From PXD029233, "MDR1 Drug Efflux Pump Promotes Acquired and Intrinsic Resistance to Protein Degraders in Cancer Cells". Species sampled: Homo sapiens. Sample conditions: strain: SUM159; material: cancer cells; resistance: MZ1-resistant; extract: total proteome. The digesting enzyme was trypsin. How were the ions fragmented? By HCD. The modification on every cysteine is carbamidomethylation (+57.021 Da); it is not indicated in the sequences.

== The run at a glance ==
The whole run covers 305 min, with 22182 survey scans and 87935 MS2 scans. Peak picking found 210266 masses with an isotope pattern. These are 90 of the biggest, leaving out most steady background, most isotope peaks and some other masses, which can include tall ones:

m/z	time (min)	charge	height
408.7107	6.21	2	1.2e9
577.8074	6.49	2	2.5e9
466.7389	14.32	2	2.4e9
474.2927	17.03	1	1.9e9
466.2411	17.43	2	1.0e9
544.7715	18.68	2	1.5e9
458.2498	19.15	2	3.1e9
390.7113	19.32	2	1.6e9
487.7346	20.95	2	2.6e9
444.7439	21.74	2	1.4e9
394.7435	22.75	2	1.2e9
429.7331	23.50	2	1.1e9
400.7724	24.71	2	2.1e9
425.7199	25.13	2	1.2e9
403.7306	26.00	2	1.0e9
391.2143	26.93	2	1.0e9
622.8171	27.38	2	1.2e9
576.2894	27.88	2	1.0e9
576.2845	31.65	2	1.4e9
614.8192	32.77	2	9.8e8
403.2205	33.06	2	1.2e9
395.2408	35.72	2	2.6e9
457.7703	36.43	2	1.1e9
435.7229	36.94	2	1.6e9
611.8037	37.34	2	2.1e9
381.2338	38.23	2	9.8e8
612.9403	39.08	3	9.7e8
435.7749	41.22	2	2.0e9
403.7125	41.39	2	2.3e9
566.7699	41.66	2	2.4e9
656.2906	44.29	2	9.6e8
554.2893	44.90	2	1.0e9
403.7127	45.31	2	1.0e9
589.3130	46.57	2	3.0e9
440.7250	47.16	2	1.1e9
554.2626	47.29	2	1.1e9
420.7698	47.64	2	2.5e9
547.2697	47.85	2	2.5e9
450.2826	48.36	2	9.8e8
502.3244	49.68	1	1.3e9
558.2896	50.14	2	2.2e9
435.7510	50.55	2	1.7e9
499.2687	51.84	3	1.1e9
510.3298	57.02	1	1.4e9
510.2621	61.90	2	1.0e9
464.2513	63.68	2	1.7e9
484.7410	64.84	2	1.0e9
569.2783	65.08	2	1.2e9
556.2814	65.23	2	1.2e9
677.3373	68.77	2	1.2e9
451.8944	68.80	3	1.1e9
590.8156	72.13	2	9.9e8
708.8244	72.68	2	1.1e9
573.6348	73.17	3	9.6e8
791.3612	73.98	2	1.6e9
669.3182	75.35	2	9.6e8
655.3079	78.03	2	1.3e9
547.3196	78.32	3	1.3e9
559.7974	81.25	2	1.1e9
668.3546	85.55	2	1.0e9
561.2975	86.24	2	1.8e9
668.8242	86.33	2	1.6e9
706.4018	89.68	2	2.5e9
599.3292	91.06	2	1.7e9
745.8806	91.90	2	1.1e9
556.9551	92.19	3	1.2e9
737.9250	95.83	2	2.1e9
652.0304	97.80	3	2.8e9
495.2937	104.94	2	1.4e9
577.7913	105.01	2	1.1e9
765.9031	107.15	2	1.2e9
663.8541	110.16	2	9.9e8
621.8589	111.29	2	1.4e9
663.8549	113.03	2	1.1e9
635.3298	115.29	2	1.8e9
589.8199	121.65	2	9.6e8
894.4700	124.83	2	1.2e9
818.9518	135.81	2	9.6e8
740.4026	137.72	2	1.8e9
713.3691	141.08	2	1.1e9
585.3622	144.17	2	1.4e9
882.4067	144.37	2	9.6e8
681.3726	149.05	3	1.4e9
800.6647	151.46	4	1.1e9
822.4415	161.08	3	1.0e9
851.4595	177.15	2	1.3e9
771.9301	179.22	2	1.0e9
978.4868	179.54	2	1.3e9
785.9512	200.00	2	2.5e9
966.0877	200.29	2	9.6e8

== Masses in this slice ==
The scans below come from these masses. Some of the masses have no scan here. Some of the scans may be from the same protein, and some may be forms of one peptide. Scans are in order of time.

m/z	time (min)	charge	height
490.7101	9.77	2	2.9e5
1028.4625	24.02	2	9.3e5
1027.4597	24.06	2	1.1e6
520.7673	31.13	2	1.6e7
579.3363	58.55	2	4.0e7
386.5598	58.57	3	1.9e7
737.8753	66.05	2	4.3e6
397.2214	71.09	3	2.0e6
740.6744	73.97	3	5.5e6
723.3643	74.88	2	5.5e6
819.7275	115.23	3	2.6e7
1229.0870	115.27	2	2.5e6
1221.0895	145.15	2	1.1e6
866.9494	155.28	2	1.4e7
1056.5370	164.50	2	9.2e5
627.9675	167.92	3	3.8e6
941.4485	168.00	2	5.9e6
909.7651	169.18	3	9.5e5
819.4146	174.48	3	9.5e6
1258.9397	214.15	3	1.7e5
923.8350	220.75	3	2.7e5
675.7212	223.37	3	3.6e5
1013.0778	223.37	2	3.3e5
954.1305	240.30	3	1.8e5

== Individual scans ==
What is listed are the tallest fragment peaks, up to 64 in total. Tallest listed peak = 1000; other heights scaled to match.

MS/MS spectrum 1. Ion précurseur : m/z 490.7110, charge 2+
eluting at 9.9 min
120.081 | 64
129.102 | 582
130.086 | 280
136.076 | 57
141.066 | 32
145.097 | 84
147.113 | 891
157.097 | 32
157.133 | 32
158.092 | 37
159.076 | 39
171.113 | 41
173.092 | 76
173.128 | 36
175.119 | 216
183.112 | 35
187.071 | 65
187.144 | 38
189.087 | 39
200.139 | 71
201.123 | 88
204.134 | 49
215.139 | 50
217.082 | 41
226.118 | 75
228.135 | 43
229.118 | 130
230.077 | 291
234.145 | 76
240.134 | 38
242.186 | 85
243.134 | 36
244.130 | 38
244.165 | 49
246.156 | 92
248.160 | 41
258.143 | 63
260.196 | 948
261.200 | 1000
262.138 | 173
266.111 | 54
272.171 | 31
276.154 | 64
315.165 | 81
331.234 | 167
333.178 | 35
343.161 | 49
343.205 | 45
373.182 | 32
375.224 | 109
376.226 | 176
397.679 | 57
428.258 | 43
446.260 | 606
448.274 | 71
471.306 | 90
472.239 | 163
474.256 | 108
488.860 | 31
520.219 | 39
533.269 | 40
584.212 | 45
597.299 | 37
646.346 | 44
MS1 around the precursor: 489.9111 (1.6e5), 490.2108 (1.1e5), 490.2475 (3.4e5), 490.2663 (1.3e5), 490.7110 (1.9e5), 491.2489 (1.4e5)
Peak annotations: y1-NH3 = 158.092; a2 = 159.076; y1 = 175.119; b2 = 187.071; b3-H2O = 266.111; y3-CH4SO = 373.182; y6++ = 397.679; y4-CH4SO = 520.219; y4 = 584.212
ID: EGPLM(ox)DM(ox)R
Conf.: 90%
Next best: none found
From: WD repeat-containing protein 55 (WDR55, Q9H6Y2)

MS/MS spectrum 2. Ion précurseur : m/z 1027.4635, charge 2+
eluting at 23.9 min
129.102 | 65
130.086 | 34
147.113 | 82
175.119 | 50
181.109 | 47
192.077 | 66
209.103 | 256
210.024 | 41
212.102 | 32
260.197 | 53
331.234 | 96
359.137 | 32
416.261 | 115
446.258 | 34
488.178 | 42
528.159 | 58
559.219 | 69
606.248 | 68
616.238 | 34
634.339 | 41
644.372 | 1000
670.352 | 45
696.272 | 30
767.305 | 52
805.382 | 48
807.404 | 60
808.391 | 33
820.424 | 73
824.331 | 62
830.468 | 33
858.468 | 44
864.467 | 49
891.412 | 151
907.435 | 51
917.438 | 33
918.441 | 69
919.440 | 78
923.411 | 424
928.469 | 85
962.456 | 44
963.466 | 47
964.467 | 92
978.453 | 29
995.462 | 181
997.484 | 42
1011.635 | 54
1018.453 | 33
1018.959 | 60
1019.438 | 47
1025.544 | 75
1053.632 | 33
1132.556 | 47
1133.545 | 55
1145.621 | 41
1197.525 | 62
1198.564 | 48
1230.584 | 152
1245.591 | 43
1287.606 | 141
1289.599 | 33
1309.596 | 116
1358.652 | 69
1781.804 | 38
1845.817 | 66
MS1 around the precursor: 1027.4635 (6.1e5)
Peak annotations: y1-H2O = 129.102; y1-NH3 = 130.086; y1 = 147.113; a2 = 181.109; b2 = 209.103; y2 = 260.197; y3 = 331.234; int PNM(ox) = 359.137; y4 = 446.258; int PNM(ox)E = 488.178; int PNM(ox)EA = 559.219; int PNM(ox)EAG = 616.238; y6 = 634.339; b6 = 696.272; b8 = 824.331; y18-CH4SO++ = 891.412; y9 = 907.435; y18++ = 923.411; p-CH4SO++ = 995.462; y12 = 1230.584; y13 = 1287.606; y14 = 1358.652; y18 = 1845.817
ID: AHPNM(ox)EAGPPESGESTDALK
Conf.: 99%
Next best: none found
From: Caspase-4 (CASP4, P49662)

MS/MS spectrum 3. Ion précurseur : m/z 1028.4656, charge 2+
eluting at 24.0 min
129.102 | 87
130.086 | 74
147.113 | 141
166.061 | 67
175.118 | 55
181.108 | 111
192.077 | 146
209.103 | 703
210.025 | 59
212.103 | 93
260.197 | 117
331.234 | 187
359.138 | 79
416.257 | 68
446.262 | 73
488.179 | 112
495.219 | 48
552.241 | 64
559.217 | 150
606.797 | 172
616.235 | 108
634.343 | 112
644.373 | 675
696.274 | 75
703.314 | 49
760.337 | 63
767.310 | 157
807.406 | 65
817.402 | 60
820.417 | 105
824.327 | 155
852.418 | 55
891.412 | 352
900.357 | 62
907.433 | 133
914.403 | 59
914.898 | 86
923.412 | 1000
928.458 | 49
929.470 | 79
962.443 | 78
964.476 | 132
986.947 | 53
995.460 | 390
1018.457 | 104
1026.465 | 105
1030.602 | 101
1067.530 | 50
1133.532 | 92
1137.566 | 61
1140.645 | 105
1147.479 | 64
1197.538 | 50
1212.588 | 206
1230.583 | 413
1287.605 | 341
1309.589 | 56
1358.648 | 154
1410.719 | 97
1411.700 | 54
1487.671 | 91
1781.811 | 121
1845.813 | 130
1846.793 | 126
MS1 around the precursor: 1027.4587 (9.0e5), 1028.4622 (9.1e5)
Peak annotations: y1-H2O = 129.102; y1-NH3 = 130.086; y1 = 147.113; a2 = 181.108; b2 = 209.103; int PN = 212.103; y2 = 260.197; y3 = 331.234; int PNM(ox) = 359.138; y4 = 446.262; int PNM(ox)E = 488.179; int PNM(ox)EA = 559.217; y12-H2O++ = 606.797; int PNM(ox)EAG = 616.235; y6 = 634.343; b6 = 696.274; b7-CH4SO = 703.314; b8-CH4SO = 760.337; b7 = 767.310; y8 = 820.417; b8 = 824.327; y18-CH4SO++ = 891.412; y9 = 907.433; y18-H2O++ = 914.403; y18-NH3++ = 914.898; y18++ = 923.412; p-CH4SO++ = 995.460; b10 = 1018.457; y11 = 1133.532; b11 = 1147.479; y12-H2O = 1212.588; y12 = 1230.583; y13 = 1287.605; y14 = 1358.648; y15 = 1487.671; y18-CH4SO = 1781.811; y18 = 1845.813
ID: AHPNM(ox)EAGPPESGESTDALK isolated at M+2
Conf.: 98%
Next best: none found
From: Caspase-4 (CASP4, P49662)

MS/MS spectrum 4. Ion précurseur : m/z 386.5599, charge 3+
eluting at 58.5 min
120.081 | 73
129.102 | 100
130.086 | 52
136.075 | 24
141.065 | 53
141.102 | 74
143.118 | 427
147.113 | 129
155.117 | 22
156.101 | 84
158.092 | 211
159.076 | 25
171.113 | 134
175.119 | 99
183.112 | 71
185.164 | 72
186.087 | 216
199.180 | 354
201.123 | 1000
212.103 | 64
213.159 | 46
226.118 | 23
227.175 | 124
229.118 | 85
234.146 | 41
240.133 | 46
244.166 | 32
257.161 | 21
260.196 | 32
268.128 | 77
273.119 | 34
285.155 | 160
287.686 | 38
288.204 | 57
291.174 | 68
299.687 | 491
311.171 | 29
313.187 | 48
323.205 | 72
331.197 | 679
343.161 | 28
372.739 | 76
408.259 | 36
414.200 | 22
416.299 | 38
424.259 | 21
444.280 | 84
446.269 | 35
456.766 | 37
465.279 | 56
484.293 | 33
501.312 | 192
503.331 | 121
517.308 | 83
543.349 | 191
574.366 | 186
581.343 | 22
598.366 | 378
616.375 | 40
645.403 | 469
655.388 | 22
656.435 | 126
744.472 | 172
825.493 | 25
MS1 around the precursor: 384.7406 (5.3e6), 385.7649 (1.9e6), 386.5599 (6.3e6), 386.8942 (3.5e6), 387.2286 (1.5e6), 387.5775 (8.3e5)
Peak annotations: y1-H2O = 129.102; y1-NH3 = 130.086; y1 = 147.113; a2 = 201.123; b2 = 229.118; int NAV = 285.155; y5++ = 287.686; int AVAA = 313.187; y6++ = 323.205; b3 = 343.161; y7++ = 372.739; y8++ = 408.259; b4 = 414.200; y3 = 416.299; y9-NH3++ = 456.766; y9++ = 465.279; y4 = 503.331; y5 = 574.366; y6 = 645.403; y7 = 744.472
ID: DINAVAASLRK
Conf.: 98%
Next best: none found
From: eIF5-mimic protein 2 (BZW1, Q7L1Q6)

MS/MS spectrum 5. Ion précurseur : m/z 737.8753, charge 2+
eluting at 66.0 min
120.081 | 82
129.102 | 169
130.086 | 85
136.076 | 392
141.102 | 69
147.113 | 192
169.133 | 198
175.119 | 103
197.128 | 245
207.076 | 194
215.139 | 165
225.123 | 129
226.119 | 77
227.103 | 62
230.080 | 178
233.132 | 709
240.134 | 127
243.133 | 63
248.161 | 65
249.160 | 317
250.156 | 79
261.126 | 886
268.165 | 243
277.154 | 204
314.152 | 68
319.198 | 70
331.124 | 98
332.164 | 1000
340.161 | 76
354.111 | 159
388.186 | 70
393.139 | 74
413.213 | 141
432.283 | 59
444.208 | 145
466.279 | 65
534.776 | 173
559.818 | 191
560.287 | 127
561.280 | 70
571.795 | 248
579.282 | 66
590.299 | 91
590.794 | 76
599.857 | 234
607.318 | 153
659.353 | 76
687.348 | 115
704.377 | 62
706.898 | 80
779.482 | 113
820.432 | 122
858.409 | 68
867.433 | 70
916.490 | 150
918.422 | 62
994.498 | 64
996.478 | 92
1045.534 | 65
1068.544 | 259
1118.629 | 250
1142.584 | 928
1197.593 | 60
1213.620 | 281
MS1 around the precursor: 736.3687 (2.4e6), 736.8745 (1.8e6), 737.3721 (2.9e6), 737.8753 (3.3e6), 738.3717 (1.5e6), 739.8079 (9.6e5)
Peak annotations: none made
ID: no confident match

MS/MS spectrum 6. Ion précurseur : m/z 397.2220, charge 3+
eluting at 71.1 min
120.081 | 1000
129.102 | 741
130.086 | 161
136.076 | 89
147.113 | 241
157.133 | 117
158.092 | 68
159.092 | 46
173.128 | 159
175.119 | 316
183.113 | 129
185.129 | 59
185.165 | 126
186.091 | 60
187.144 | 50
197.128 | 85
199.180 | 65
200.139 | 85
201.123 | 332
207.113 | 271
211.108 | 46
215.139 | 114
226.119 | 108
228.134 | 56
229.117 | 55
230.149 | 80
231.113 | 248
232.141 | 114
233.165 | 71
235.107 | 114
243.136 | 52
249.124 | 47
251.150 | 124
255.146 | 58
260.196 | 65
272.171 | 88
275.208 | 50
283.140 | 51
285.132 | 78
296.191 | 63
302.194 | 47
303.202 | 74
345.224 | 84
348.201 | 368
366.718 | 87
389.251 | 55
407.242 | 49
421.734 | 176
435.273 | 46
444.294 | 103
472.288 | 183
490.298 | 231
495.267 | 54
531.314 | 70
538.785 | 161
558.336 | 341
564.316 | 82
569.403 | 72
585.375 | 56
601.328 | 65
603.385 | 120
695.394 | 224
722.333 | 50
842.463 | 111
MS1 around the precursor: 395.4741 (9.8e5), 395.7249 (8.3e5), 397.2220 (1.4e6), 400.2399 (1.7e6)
Peak annotations: immonium F = 120.081; y1-NH3 = 158.092; a2 = 173.128; y1 = 175.119; b2-H2O = 183.113; b2 = 201.123; int SF-CO = 207.113; int SF = 235.107; int FH = 285.132; y6++ = 348.201; y7++ = 421.734; y4 = 444.294; y9++ = 538.785; y5 = 558.336; y6 = 695.394; y7 = 842.463
ID: ISFFHNAVVR
Conf.: 99%
Next best: none found
From: DnaJ homolog subfamily C member 16 (DNAJC16, Q9Y2G8)

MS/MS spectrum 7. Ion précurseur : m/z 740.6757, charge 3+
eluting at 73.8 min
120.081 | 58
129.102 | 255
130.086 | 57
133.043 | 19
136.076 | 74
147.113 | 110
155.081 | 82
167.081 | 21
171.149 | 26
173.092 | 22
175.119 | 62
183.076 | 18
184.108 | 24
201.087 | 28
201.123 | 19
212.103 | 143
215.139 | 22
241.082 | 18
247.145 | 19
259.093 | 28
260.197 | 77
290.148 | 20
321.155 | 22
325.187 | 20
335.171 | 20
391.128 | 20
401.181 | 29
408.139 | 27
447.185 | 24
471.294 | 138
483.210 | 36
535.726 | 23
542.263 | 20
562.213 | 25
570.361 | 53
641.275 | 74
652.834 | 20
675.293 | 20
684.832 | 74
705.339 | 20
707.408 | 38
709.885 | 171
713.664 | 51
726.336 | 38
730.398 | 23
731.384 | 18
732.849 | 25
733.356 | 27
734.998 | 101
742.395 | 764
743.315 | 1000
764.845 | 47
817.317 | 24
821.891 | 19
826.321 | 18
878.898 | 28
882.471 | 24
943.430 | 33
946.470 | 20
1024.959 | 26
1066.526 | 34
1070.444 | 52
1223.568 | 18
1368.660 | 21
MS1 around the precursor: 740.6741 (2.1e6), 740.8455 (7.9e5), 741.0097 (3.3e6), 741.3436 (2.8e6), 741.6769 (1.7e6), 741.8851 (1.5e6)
Peak annotations: y1-H2O = 129.102; y1-NH3 = 130.086; immonium C(cam) = 133.043; immonium Y = 136.076; y1 = 147.113; y2 = 260.197; int PNI = 325.187; b2 = 335.171; int YED = 408.139; b3-NH3 = 447.185; y4 = 471.294; y9++ = 542.263; b4-NH3 = 562.213; y5 = 570.361; y12-CH4SO++ = 652.834; b5-NH3 = 675.293; y12++ = 684.832; y13-CH4SO++ = 732.849; y13-CH4SO++ isotope = 733.356; p-NH3+++ = 734.998; y13++ = 764.845; b13-NH3++ = 817.317; y15++ = 878.898; y8-CH4SO = 882.471; y16++ = 943.430; y8 = 946.470; y17++ = 1024.959; y12 = 1368.660
ID: (carb)-KYEDICPSTHNM(ox)DVPNIK
Conf.: 90%
Next best: none found
From: Eukaryotic translation initiation factor 5A-1 (EIF5A, P63241) (or a close relative)

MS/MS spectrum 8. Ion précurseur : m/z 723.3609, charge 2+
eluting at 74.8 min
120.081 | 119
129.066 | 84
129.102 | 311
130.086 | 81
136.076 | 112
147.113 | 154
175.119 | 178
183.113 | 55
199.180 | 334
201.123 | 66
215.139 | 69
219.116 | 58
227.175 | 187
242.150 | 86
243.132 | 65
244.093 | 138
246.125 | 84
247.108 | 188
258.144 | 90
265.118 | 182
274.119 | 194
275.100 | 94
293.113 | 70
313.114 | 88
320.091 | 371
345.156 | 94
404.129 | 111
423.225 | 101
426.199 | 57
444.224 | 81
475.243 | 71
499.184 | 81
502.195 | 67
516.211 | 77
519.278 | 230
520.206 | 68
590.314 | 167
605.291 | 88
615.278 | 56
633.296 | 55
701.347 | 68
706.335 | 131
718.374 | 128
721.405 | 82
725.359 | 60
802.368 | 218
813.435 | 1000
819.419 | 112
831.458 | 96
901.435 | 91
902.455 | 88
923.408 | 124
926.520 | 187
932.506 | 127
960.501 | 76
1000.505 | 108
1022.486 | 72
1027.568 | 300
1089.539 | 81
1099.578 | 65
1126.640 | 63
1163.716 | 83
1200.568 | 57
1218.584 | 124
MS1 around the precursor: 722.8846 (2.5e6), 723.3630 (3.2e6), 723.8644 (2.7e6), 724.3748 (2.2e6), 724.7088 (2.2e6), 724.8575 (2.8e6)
Peak annotations: immonium Y = 136.076; y1 = 175.119; int AGI = 242.150; b3 = 320.091; y3 = 475.243; b5-H2O = 502.195; b5 = 520.206; b6-H2O = 615.278; b6 = 633.296; y7 = 813.435; y8 = 926.520; y9 = 1027.568; y10 = 1126.640
ID: GDM(ox)VTLPAGIYHR
Conf.: 90%
Next best: none found
From: Acireductone dioxygenase (ADI1, Q9BV57)
Probable co-eluting peptide: LLEEEIQAPTSSK, charge 2, m/z 722.88; its peaks: y1 = 147.113; b2 = 227.175; y5 = 519.278; y6 = 590.314; y7 = 718.374; y8 = 831.458; y9 = 960.501; y10 = 1089.539; y11 = 1218.584

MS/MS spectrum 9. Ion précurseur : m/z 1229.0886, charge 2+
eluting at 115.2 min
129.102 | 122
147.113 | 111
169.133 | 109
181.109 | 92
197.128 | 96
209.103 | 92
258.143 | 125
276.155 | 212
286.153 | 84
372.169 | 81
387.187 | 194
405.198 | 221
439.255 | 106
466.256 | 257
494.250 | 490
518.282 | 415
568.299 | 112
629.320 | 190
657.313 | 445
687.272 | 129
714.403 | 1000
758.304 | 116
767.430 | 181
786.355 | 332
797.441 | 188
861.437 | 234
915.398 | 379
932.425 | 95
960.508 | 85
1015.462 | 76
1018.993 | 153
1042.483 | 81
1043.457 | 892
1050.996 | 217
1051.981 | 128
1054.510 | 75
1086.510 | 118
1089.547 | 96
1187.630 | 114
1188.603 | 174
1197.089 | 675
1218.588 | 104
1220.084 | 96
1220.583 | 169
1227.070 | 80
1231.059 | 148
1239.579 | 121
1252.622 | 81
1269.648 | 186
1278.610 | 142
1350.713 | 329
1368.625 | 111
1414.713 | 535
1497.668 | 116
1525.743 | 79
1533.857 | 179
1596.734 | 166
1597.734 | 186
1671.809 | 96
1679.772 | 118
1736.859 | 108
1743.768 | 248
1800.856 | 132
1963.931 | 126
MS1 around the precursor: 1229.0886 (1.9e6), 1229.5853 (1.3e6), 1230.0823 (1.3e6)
Peak annotations: y1-H2O = 129.102; y1 = 147.113; int PV-CO = 169.133; int AH-CO = 181.109; int PV = 197.128; int AH = 209.103; y2-H2O = 258.143; y2 = 276.155; b2 = 286.153; int AHY = 372.169; y3-H2O = 387.187; y3 = 405.198; int PVLE = 439.255; a4 = 466.256; b4 = 494.250; y4 = 518.282; int PVLEE = 568.299; a5 = 629.320; b5 = 657.313; y6 = 714.403; b6 = 786.355; y7-CH4SO = 797.441; y7 = 861.437; b7 = 915.398; y8 = 960.508; a8 = 1015.462; y17-CH4SO++ = 1018.993; y17-NH3++ = 1042.483; b8 = 1043.457; y17++ = 1050.996; y18-CH4SO++ = 1054.510; y18++ = 1086.510; y9 = 1089.547; p-CH4SO++ = 1197.089; y10 = 1218.588; p-H2O++ = 1220.084; p-H2O++ isotope = 1220.583; b10 = 1239.579; y12-CH4SO = 1350.713; b11 = 1368.625; y12 = 1414.713; b12 = 1497.668; y13-NH3 = 1525.743; b13 = 1596.734; b13 isotope = 1597.734; y14 = 1671.809; b14-CH4SO = 1679.772; y15-CH4SO = 1736.859; b14 = 1743.768; y15 = 1800.856; y16 = 1963.931
ID: VWAHYEEQPVEEVM(ox)PVLEEK
Conf.: 99%
Next best: none found
From: Staphylococcal nuclease domain-containing protein 1 (SND1, Q7KZF4)

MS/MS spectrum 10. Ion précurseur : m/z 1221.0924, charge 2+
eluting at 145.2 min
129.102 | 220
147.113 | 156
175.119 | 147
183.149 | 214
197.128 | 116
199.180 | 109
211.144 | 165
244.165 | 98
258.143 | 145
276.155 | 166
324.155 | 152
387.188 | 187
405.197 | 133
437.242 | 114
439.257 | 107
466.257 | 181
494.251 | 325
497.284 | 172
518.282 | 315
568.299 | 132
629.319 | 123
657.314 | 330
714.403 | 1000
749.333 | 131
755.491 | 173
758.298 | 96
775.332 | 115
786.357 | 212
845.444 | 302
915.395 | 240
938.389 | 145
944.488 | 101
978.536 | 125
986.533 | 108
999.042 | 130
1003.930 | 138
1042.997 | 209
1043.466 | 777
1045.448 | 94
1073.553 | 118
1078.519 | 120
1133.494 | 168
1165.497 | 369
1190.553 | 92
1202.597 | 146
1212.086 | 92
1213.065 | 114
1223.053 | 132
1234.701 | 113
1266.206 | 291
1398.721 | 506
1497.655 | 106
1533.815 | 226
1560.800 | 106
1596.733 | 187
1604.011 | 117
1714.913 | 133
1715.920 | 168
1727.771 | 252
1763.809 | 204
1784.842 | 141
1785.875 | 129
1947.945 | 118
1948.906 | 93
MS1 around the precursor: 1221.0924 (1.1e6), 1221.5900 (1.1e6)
Against scan 9, the neutral mass is about 15.99 Da lighter. Recurring here: scan 9's b8, b12, b13, y1, y2, y3, y4 and y6. Shifted by that mass: that scan's b14 to 1727.771, y7 to 845.444, y9 to 1073.553, y10 to 1202.597, y12 to 1398.721.
Peak annotations: y1-H2O = 129.102; y1 = 147.113; int PV = 197.128; y2-H2O = 258.143; y2 = 276.155; y3-H2O = 387.188; y3 = 405.197; int PVLE = 439.257; a4 = 466.257; b4 = 494.251; y4 = 518.282; int PVLEE = 568.299; a5 = 629.319; b5 = 657.314; y6 = 714.403; b12++ = 749.333; b6 = 786.357; y7 = 845.444; b7 = 915.395; y17++ = 1042.997; b8 = 1043.466; y9 = 1073.553; y18++ = 1078.519; y10 = 1202.597; p-H2O++ = 1212.086; y12 = 1398.721; b12 = 1497.655; b13 = 1596.733; b14 = 1727.771
ID: VWAHYEEQPVEEVMPVLEEK
Conf.: 99%
Next best: none found
From: Staphylococcal nuclease domain-containing protein 1 (SND1, Q7KZF4)

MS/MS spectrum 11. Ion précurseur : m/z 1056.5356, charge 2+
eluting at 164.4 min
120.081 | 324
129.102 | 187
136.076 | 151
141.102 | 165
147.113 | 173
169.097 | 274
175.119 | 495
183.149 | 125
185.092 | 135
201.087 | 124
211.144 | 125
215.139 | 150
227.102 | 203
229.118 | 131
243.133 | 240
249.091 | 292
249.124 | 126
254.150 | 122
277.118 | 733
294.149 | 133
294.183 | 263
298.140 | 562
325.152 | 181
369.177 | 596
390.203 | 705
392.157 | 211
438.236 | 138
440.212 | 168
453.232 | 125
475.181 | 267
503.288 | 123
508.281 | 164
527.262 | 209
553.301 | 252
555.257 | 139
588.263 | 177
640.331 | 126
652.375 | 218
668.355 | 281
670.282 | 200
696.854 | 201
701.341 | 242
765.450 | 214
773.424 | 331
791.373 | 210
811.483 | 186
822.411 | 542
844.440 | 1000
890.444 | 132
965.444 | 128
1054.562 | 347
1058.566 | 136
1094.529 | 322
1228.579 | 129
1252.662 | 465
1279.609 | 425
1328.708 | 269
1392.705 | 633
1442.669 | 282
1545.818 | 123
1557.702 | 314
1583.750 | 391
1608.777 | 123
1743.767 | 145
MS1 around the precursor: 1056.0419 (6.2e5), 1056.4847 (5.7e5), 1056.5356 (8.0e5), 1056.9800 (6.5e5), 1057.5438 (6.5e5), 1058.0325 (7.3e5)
Peak annotations: immonium F = 120.081; y1-H2O = 129.102; y1 = 147.113; a2 = 249.124; b2 = 277.118; y2 = 294.149; b3 = 390.203; b4 = 503.288; y4 = 508.281; y13++ = 696.854; y13-CH4SO = 1328.708; y13 = 1392.705; y15 = 1608.777
ID: FELLSEPQSGDLTSVTLM(ox)K isolated at M+1
Conf.: 90%
Next best: none found
From: WD repeat-containing protein 55 (WDR55, Q9H6Y2)

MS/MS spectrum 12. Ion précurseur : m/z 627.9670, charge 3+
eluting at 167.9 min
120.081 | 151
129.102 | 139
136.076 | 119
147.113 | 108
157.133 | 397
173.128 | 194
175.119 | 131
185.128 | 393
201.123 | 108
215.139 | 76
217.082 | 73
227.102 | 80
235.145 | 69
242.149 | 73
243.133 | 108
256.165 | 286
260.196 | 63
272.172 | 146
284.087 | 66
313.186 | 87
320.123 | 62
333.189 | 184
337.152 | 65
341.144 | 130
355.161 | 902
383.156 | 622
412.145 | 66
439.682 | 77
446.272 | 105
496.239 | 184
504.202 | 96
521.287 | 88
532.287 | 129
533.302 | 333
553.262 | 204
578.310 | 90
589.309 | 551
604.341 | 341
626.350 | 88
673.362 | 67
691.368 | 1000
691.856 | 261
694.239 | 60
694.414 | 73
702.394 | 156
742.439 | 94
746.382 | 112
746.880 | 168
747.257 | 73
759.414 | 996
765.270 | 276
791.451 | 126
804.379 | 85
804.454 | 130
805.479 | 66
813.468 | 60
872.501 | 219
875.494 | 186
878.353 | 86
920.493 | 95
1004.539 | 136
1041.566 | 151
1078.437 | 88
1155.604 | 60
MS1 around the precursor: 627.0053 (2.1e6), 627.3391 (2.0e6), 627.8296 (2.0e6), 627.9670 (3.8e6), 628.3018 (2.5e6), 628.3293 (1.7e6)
Peak annotations: y1 = 175.119; b2 = 217.082; int QAL = 313.186; y3 = 333.189; y4 = 446.272; y5 = 533.302; y6 = 604.341; y7-H2O = 673.362; y7 = 691.368; b6 = 694.239; b7-H2O = 747.257; b7 = 765.270; y8 = 804.454; y9 = 875.494; b8 = 878.353; y10 = 1004.539; b10 = 1078.437
ID: DTM(ox)SDQALEALSASLGTR
Conf.: 99%
Next best: none found
From: Calpastatin (CAST, P20810)

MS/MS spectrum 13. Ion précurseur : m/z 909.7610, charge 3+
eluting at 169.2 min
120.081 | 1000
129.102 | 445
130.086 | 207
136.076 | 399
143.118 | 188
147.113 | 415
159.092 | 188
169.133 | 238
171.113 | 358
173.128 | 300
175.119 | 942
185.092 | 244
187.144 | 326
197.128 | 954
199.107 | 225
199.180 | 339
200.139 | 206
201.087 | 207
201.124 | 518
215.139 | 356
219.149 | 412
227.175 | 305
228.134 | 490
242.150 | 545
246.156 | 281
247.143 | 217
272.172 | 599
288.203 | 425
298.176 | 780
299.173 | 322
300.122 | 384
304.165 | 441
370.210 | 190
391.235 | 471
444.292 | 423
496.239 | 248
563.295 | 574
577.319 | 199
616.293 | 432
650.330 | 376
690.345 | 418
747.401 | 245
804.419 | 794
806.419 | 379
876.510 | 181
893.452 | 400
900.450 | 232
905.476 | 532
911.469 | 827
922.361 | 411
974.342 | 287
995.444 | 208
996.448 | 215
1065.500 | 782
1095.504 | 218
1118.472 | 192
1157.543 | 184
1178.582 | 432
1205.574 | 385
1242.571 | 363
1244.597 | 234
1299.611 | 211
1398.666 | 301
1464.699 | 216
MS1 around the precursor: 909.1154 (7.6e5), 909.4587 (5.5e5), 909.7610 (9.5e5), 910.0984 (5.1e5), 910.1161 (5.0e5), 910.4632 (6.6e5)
Peak annotations: y1 = 175.119; b2 = 201.087; y2 = 288.203; int PVT = 298.176; y4 = 444.292; y7 = 747.401; y8 = 804.419; y9 = 905.476; b8 = 922.361; y10 = 1065.500; b10 = 1118.472; y11 = 1178.582
ID: AESIDCM(ox)VPVTESLLCTGSTDGVIR isolated at M+1
Conf.: 90%
Next best: none found
From: WD repeat-containing protein 55 (WDR55, Q9H6Y2)

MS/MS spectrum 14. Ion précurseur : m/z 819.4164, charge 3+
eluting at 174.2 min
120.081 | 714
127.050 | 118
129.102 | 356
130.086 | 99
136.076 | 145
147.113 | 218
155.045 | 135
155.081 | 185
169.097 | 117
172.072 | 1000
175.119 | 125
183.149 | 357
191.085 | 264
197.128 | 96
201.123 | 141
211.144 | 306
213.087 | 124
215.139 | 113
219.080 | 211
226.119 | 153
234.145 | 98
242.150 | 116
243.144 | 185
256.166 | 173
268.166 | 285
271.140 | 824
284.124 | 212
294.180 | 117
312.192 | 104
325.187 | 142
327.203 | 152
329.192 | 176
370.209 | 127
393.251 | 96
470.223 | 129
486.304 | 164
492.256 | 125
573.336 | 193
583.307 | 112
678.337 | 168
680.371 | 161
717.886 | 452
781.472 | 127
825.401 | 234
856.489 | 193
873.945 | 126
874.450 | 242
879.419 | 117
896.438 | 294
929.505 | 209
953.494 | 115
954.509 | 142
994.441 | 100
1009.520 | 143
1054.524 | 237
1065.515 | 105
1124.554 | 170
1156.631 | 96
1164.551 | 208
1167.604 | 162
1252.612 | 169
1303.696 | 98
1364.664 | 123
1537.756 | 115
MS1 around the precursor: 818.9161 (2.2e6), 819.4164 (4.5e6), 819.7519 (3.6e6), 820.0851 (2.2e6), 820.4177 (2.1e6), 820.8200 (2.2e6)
Peak annotations: immonium F = 120.081; y1-H2O = 129.102; y1-NH3 = 130.086; y1 = 147.113; b2-CH4SO = 155.081; a2 = 191.085; b2 = 219.080; y4 = 486.304; y5 = 573.336; y8 = 929.505; y10 = 1156.631; y11 = 1303.696
ID: M(ox)AGQM(ox)LLQTFFNIDQISPNKK
Conf.: 90%
Next best: none found
From: Caspase-4 (CASP4, P49662)
Probable co-eluting peptide: AALEQDLAFWYGPR, charge 2, m/z 818.91; its peaks: y1 = 175.119; b3 = 256.166; y3 = 329.192; y4 = 492.256; y5 = 678.337; y6 = 825.401; y7 = 896.438; y8 = 1009.520; y9 = 1124.554; y10 = 1252.612

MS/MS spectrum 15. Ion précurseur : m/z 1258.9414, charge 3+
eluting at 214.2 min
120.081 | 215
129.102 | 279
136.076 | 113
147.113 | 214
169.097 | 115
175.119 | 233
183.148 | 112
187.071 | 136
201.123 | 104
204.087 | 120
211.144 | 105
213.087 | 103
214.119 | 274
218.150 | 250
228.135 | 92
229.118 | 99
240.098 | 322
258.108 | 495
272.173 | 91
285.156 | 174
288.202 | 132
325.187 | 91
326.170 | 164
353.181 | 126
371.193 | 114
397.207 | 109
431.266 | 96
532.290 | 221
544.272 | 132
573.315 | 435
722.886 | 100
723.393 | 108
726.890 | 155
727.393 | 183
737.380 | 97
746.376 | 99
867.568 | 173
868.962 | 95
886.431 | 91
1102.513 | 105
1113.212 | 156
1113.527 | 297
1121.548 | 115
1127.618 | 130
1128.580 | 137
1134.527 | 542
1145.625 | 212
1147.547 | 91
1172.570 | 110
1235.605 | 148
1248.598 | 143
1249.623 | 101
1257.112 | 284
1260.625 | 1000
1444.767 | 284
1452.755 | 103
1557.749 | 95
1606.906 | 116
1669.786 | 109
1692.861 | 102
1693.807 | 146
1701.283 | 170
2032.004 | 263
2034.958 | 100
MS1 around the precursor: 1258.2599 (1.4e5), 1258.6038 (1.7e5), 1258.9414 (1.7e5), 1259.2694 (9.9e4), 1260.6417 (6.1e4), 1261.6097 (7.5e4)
Peak annotations: immonium F = 120.081; y1-H2O = 129.102; y1 = 147.113; y2-NH3 = 201.123; y2 = 218.150; b2-H2O = 240.098; b2 = 258.108; b3-H2O = 353.181; b3 = 371.193; y6 = 737.380; y14++ = 746.376; y31+++ = 1134.527; y31++ = 1701.283
ID: EQLPPM(ox)SEDFLLDALSEDFSGPQNASSLKFEDAK isolated at M+3
Conf.: 60%
Next best: none found
From: Calpastatin (CAST, P20810), if the peptide is right

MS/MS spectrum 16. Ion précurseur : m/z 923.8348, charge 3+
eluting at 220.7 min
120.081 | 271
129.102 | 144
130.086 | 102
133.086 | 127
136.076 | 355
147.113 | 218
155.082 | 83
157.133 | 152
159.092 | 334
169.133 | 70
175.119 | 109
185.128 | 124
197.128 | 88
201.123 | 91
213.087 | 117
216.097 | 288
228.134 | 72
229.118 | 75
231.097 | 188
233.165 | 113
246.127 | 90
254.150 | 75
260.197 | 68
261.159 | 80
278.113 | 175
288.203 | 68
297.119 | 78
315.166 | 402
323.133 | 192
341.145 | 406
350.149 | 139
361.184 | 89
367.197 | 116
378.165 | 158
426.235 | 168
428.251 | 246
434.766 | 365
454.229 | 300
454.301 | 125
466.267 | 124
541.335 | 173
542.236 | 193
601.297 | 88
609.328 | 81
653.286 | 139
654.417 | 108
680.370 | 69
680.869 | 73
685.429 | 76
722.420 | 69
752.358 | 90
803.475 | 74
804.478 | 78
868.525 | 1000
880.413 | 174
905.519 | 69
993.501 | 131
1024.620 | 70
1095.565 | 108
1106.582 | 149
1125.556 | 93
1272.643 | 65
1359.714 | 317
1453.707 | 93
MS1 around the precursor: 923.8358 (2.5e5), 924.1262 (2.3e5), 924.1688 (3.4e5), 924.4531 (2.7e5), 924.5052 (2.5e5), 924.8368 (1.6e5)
Peak annotations: y1-H2O = 129.102; y1-NH3 = 130.086; y1 = 147.113; b2 = 216.097; int GVP = 254.150; y2 = 260.197; b3 = 315.166; b4 = 428.251; y8++ = 434.766; b5 = 541.335; b6 = 654.417; y8 = 868.525; y10 = 1024.620
ID: TNVILLGDSIGDLTM(ox)ADGVPGVQNILK
Conf.: 90%
Next best: none found
From: 7-methylguanosine phosphate-specific 5'-nucleotidase (NT5C3B, Q969T7)

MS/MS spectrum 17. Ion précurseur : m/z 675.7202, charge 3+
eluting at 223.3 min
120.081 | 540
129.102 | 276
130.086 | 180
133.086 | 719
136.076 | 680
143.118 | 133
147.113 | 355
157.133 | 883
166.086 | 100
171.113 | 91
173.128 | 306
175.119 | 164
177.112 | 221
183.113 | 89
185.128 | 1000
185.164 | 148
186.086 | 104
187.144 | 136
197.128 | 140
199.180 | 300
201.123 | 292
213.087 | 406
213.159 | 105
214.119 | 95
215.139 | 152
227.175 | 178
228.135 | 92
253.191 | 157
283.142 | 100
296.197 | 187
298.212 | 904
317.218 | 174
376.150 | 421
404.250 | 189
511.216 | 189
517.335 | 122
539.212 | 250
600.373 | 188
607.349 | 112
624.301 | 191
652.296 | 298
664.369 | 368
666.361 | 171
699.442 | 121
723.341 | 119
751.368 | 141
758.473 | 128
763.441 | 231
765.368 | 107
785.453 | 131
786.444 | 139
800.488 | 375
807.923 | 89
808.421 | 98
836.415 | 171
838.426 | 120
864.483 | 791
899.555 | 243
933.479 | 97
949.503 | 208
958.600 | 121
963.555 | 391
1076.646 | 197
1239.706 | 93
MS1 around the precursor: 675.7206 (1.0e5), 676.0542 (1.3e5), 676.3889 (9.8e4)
Peak annotations: y1-H2O = 129.102; y1-NH3 = 130.086; immonium Y = 136.076; int GI-CO = 143.118; y1 = 147.113; a2 = 157.133; int GI = 171.113; int VT-CO = 173.128; int VT-H2O = 183.113; b2 = 185.128; int LV-CO = 185.164; int LL-CO = 199.180; int VT = 201.123; int PD = 213.087; int LV = 213.159; int LL = 227.175; b3 = 298.212; y3 = 317.218; int PDY = 376.150; y4 = 404.250; y5 = 517.335; int PDYY = 539.212; y6-CH4SO = 600.373; int PDYYL = 652.296; y6 = 664.369; y7-CH4SO = 699.442; int PDYYLV = 751.368; y7 = 763.441; b7 = 786.444; y8-CH4SO = 800.488; y14++ = 807.923; y14++ isotope = 808.421; y8 = 864.483; y9-CH4SO = 899.555; b8 = 949.503; y9 = 963.555; y10 = 1076.646; y11 = 1239.706
ID: ALLLPDYYLVTVM(ox)LSGIK
Conf.: 99%
Next best: none found
From: Staphylococcal nuclease domain-containing protein 1 (SND1, Q7KZF4)

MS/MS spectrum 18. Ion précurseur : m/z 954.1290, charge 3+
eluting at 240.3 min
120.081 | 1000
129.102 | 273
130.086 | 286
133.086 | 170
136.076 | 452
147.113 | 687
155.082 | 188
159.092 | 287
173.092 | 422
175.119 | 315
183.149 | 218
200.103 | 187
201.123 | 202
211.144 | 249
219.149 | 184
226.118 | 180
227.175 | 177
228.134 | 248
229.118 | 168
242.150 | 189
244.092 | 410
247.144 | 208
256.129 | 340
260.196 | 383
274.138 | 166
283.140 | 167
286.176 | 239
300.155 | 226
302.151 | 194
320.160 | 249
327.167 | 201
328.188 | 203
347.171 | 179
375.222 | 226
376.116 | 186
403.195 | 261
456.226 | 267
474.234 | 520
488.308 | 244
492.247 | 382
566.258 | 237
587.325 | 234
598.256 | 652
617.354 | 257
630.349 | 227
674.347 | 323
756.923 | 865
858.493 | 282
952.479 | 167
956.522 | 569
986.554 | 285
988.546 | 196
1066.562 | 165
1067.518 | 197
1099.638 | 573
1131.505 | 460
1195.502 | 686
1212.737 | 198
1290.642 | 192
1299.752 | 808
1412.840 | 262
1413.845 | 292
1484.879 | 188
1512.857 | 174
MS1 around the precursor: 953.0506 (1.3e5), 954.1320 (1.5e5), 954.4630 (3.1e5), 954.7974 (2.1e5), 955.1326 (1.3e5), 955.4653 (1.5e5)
Peak annotations: immonium F = 120.081; immonium Y = 136.076; y1 = 175.119; y11-CH4SO++ = 566.258; y11++ = 598.256; b9 = 1066.562; y11-CH4SO = 1131.505; y11 = 1195.502
ID: YAETLFDILVAGGMLAPGGTLADDM(ox)M(ox)R
Conf.: 55%
Next best: CPYCPDRFHNGIGLANHVRGHLNR, probability 15%
From: eIF5-mimic protein 2 (BZW1, Q7L1Q6), if the peptide is right

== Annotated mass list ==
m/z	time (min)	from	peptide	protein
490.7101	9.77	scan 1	EGPLM(ox)DM(ox)R	WDR55
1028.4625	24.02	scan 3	AHPNM(ox)EAGPPESGESTDALK isolated at M+2	CASP4
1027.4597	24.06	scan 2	AHPNM(ox)EAGPPESGESTDALK	CASP4
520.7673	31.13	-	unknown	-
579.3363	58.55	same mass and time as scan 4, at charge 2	DINAVAASLRK	BZW1
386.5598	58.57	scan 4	DINAVAASLRK	BZW1
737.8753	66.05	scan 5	unknown	-
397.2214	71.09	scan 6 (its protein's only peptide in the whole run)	ISFFHNAVVR	DNAJC16 (rests on one peptide)
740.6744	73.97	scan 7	(carb)-KYEDICPSTHNM(ox)DVPNIK	EIF5A (or a close relative)
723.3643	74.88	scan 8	GDM(ox)VTLPAGIYHR	ADI1
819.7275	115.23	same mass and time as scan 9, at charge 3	VWAHYEEQPVEEVM(ox)PVLEEK	SND1
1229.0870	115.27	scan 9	VWAHYEEQPVEEVM(ox)PVLEEK	SND1
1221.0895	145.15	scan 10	VWAHYEEQPVEEVMPVLEEK	SND1
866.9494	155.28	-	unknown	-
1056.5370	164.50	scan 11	FELLSEPQSGDLTSVTLM(ox)K isolated at M+1	WDR55
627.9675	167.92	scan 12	DTM(ox)SDQALEALSASLGTR	CAST
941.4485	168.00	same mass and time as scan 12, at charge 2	DTM(ox)SDQALEALSASLGTR	CAST
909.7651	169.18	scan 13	AESIDCM(ox)VPVTESLLCTGSTDGVIR isolated at M+1	WDR55
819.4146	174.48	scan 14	M(ox)AGQM(ox)LLQTFFNIDQISPNKK	CASP4
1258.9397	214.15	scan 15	EQLPPM(ox)SEDFLLDALSEDFSGPQNASSLKFEDAK isolated at M+3 (uncertain)	CAST, if the peptide is right
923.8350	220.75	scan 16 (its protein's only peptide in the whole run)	TNVILLGDSIGDLTM(ox)ADGVPGVQNILK	NT5C3B (rests on one peptide)
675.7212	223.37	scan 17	ALLLPDYYLVTVM(ox)LSGIK	SND1
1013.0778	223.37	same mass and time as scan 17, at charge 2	ALLLPDYYLVTVM(ox)LSGIK	SND1
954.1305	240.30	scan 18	YAETLFDILVAGGMLAPGGTLADDM(ox)M(ox)R (uncertain)	BZW1, if the peptide is right

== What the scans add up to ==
- Scans 1, 11 and 13: 3 peptides of WD repeat-containing protein 55 (WDR55, Q9H6Y2). These scans cover residues 158-165, 202-220 and 253-277 of its 383 residues.
- Scans 2, 3 and 14: 2 peptides of Caspase-4 (CASP4, P49662). These scans cover residues 67-107 of its 377 residues.
- Scans 9, 10 and 17: 2 peptides of Staphylococcal nuclease domain-containing protein 1 (SND1, Q7KZF4). These scans cover residues 210-227 and 657-676 of its 910 residues.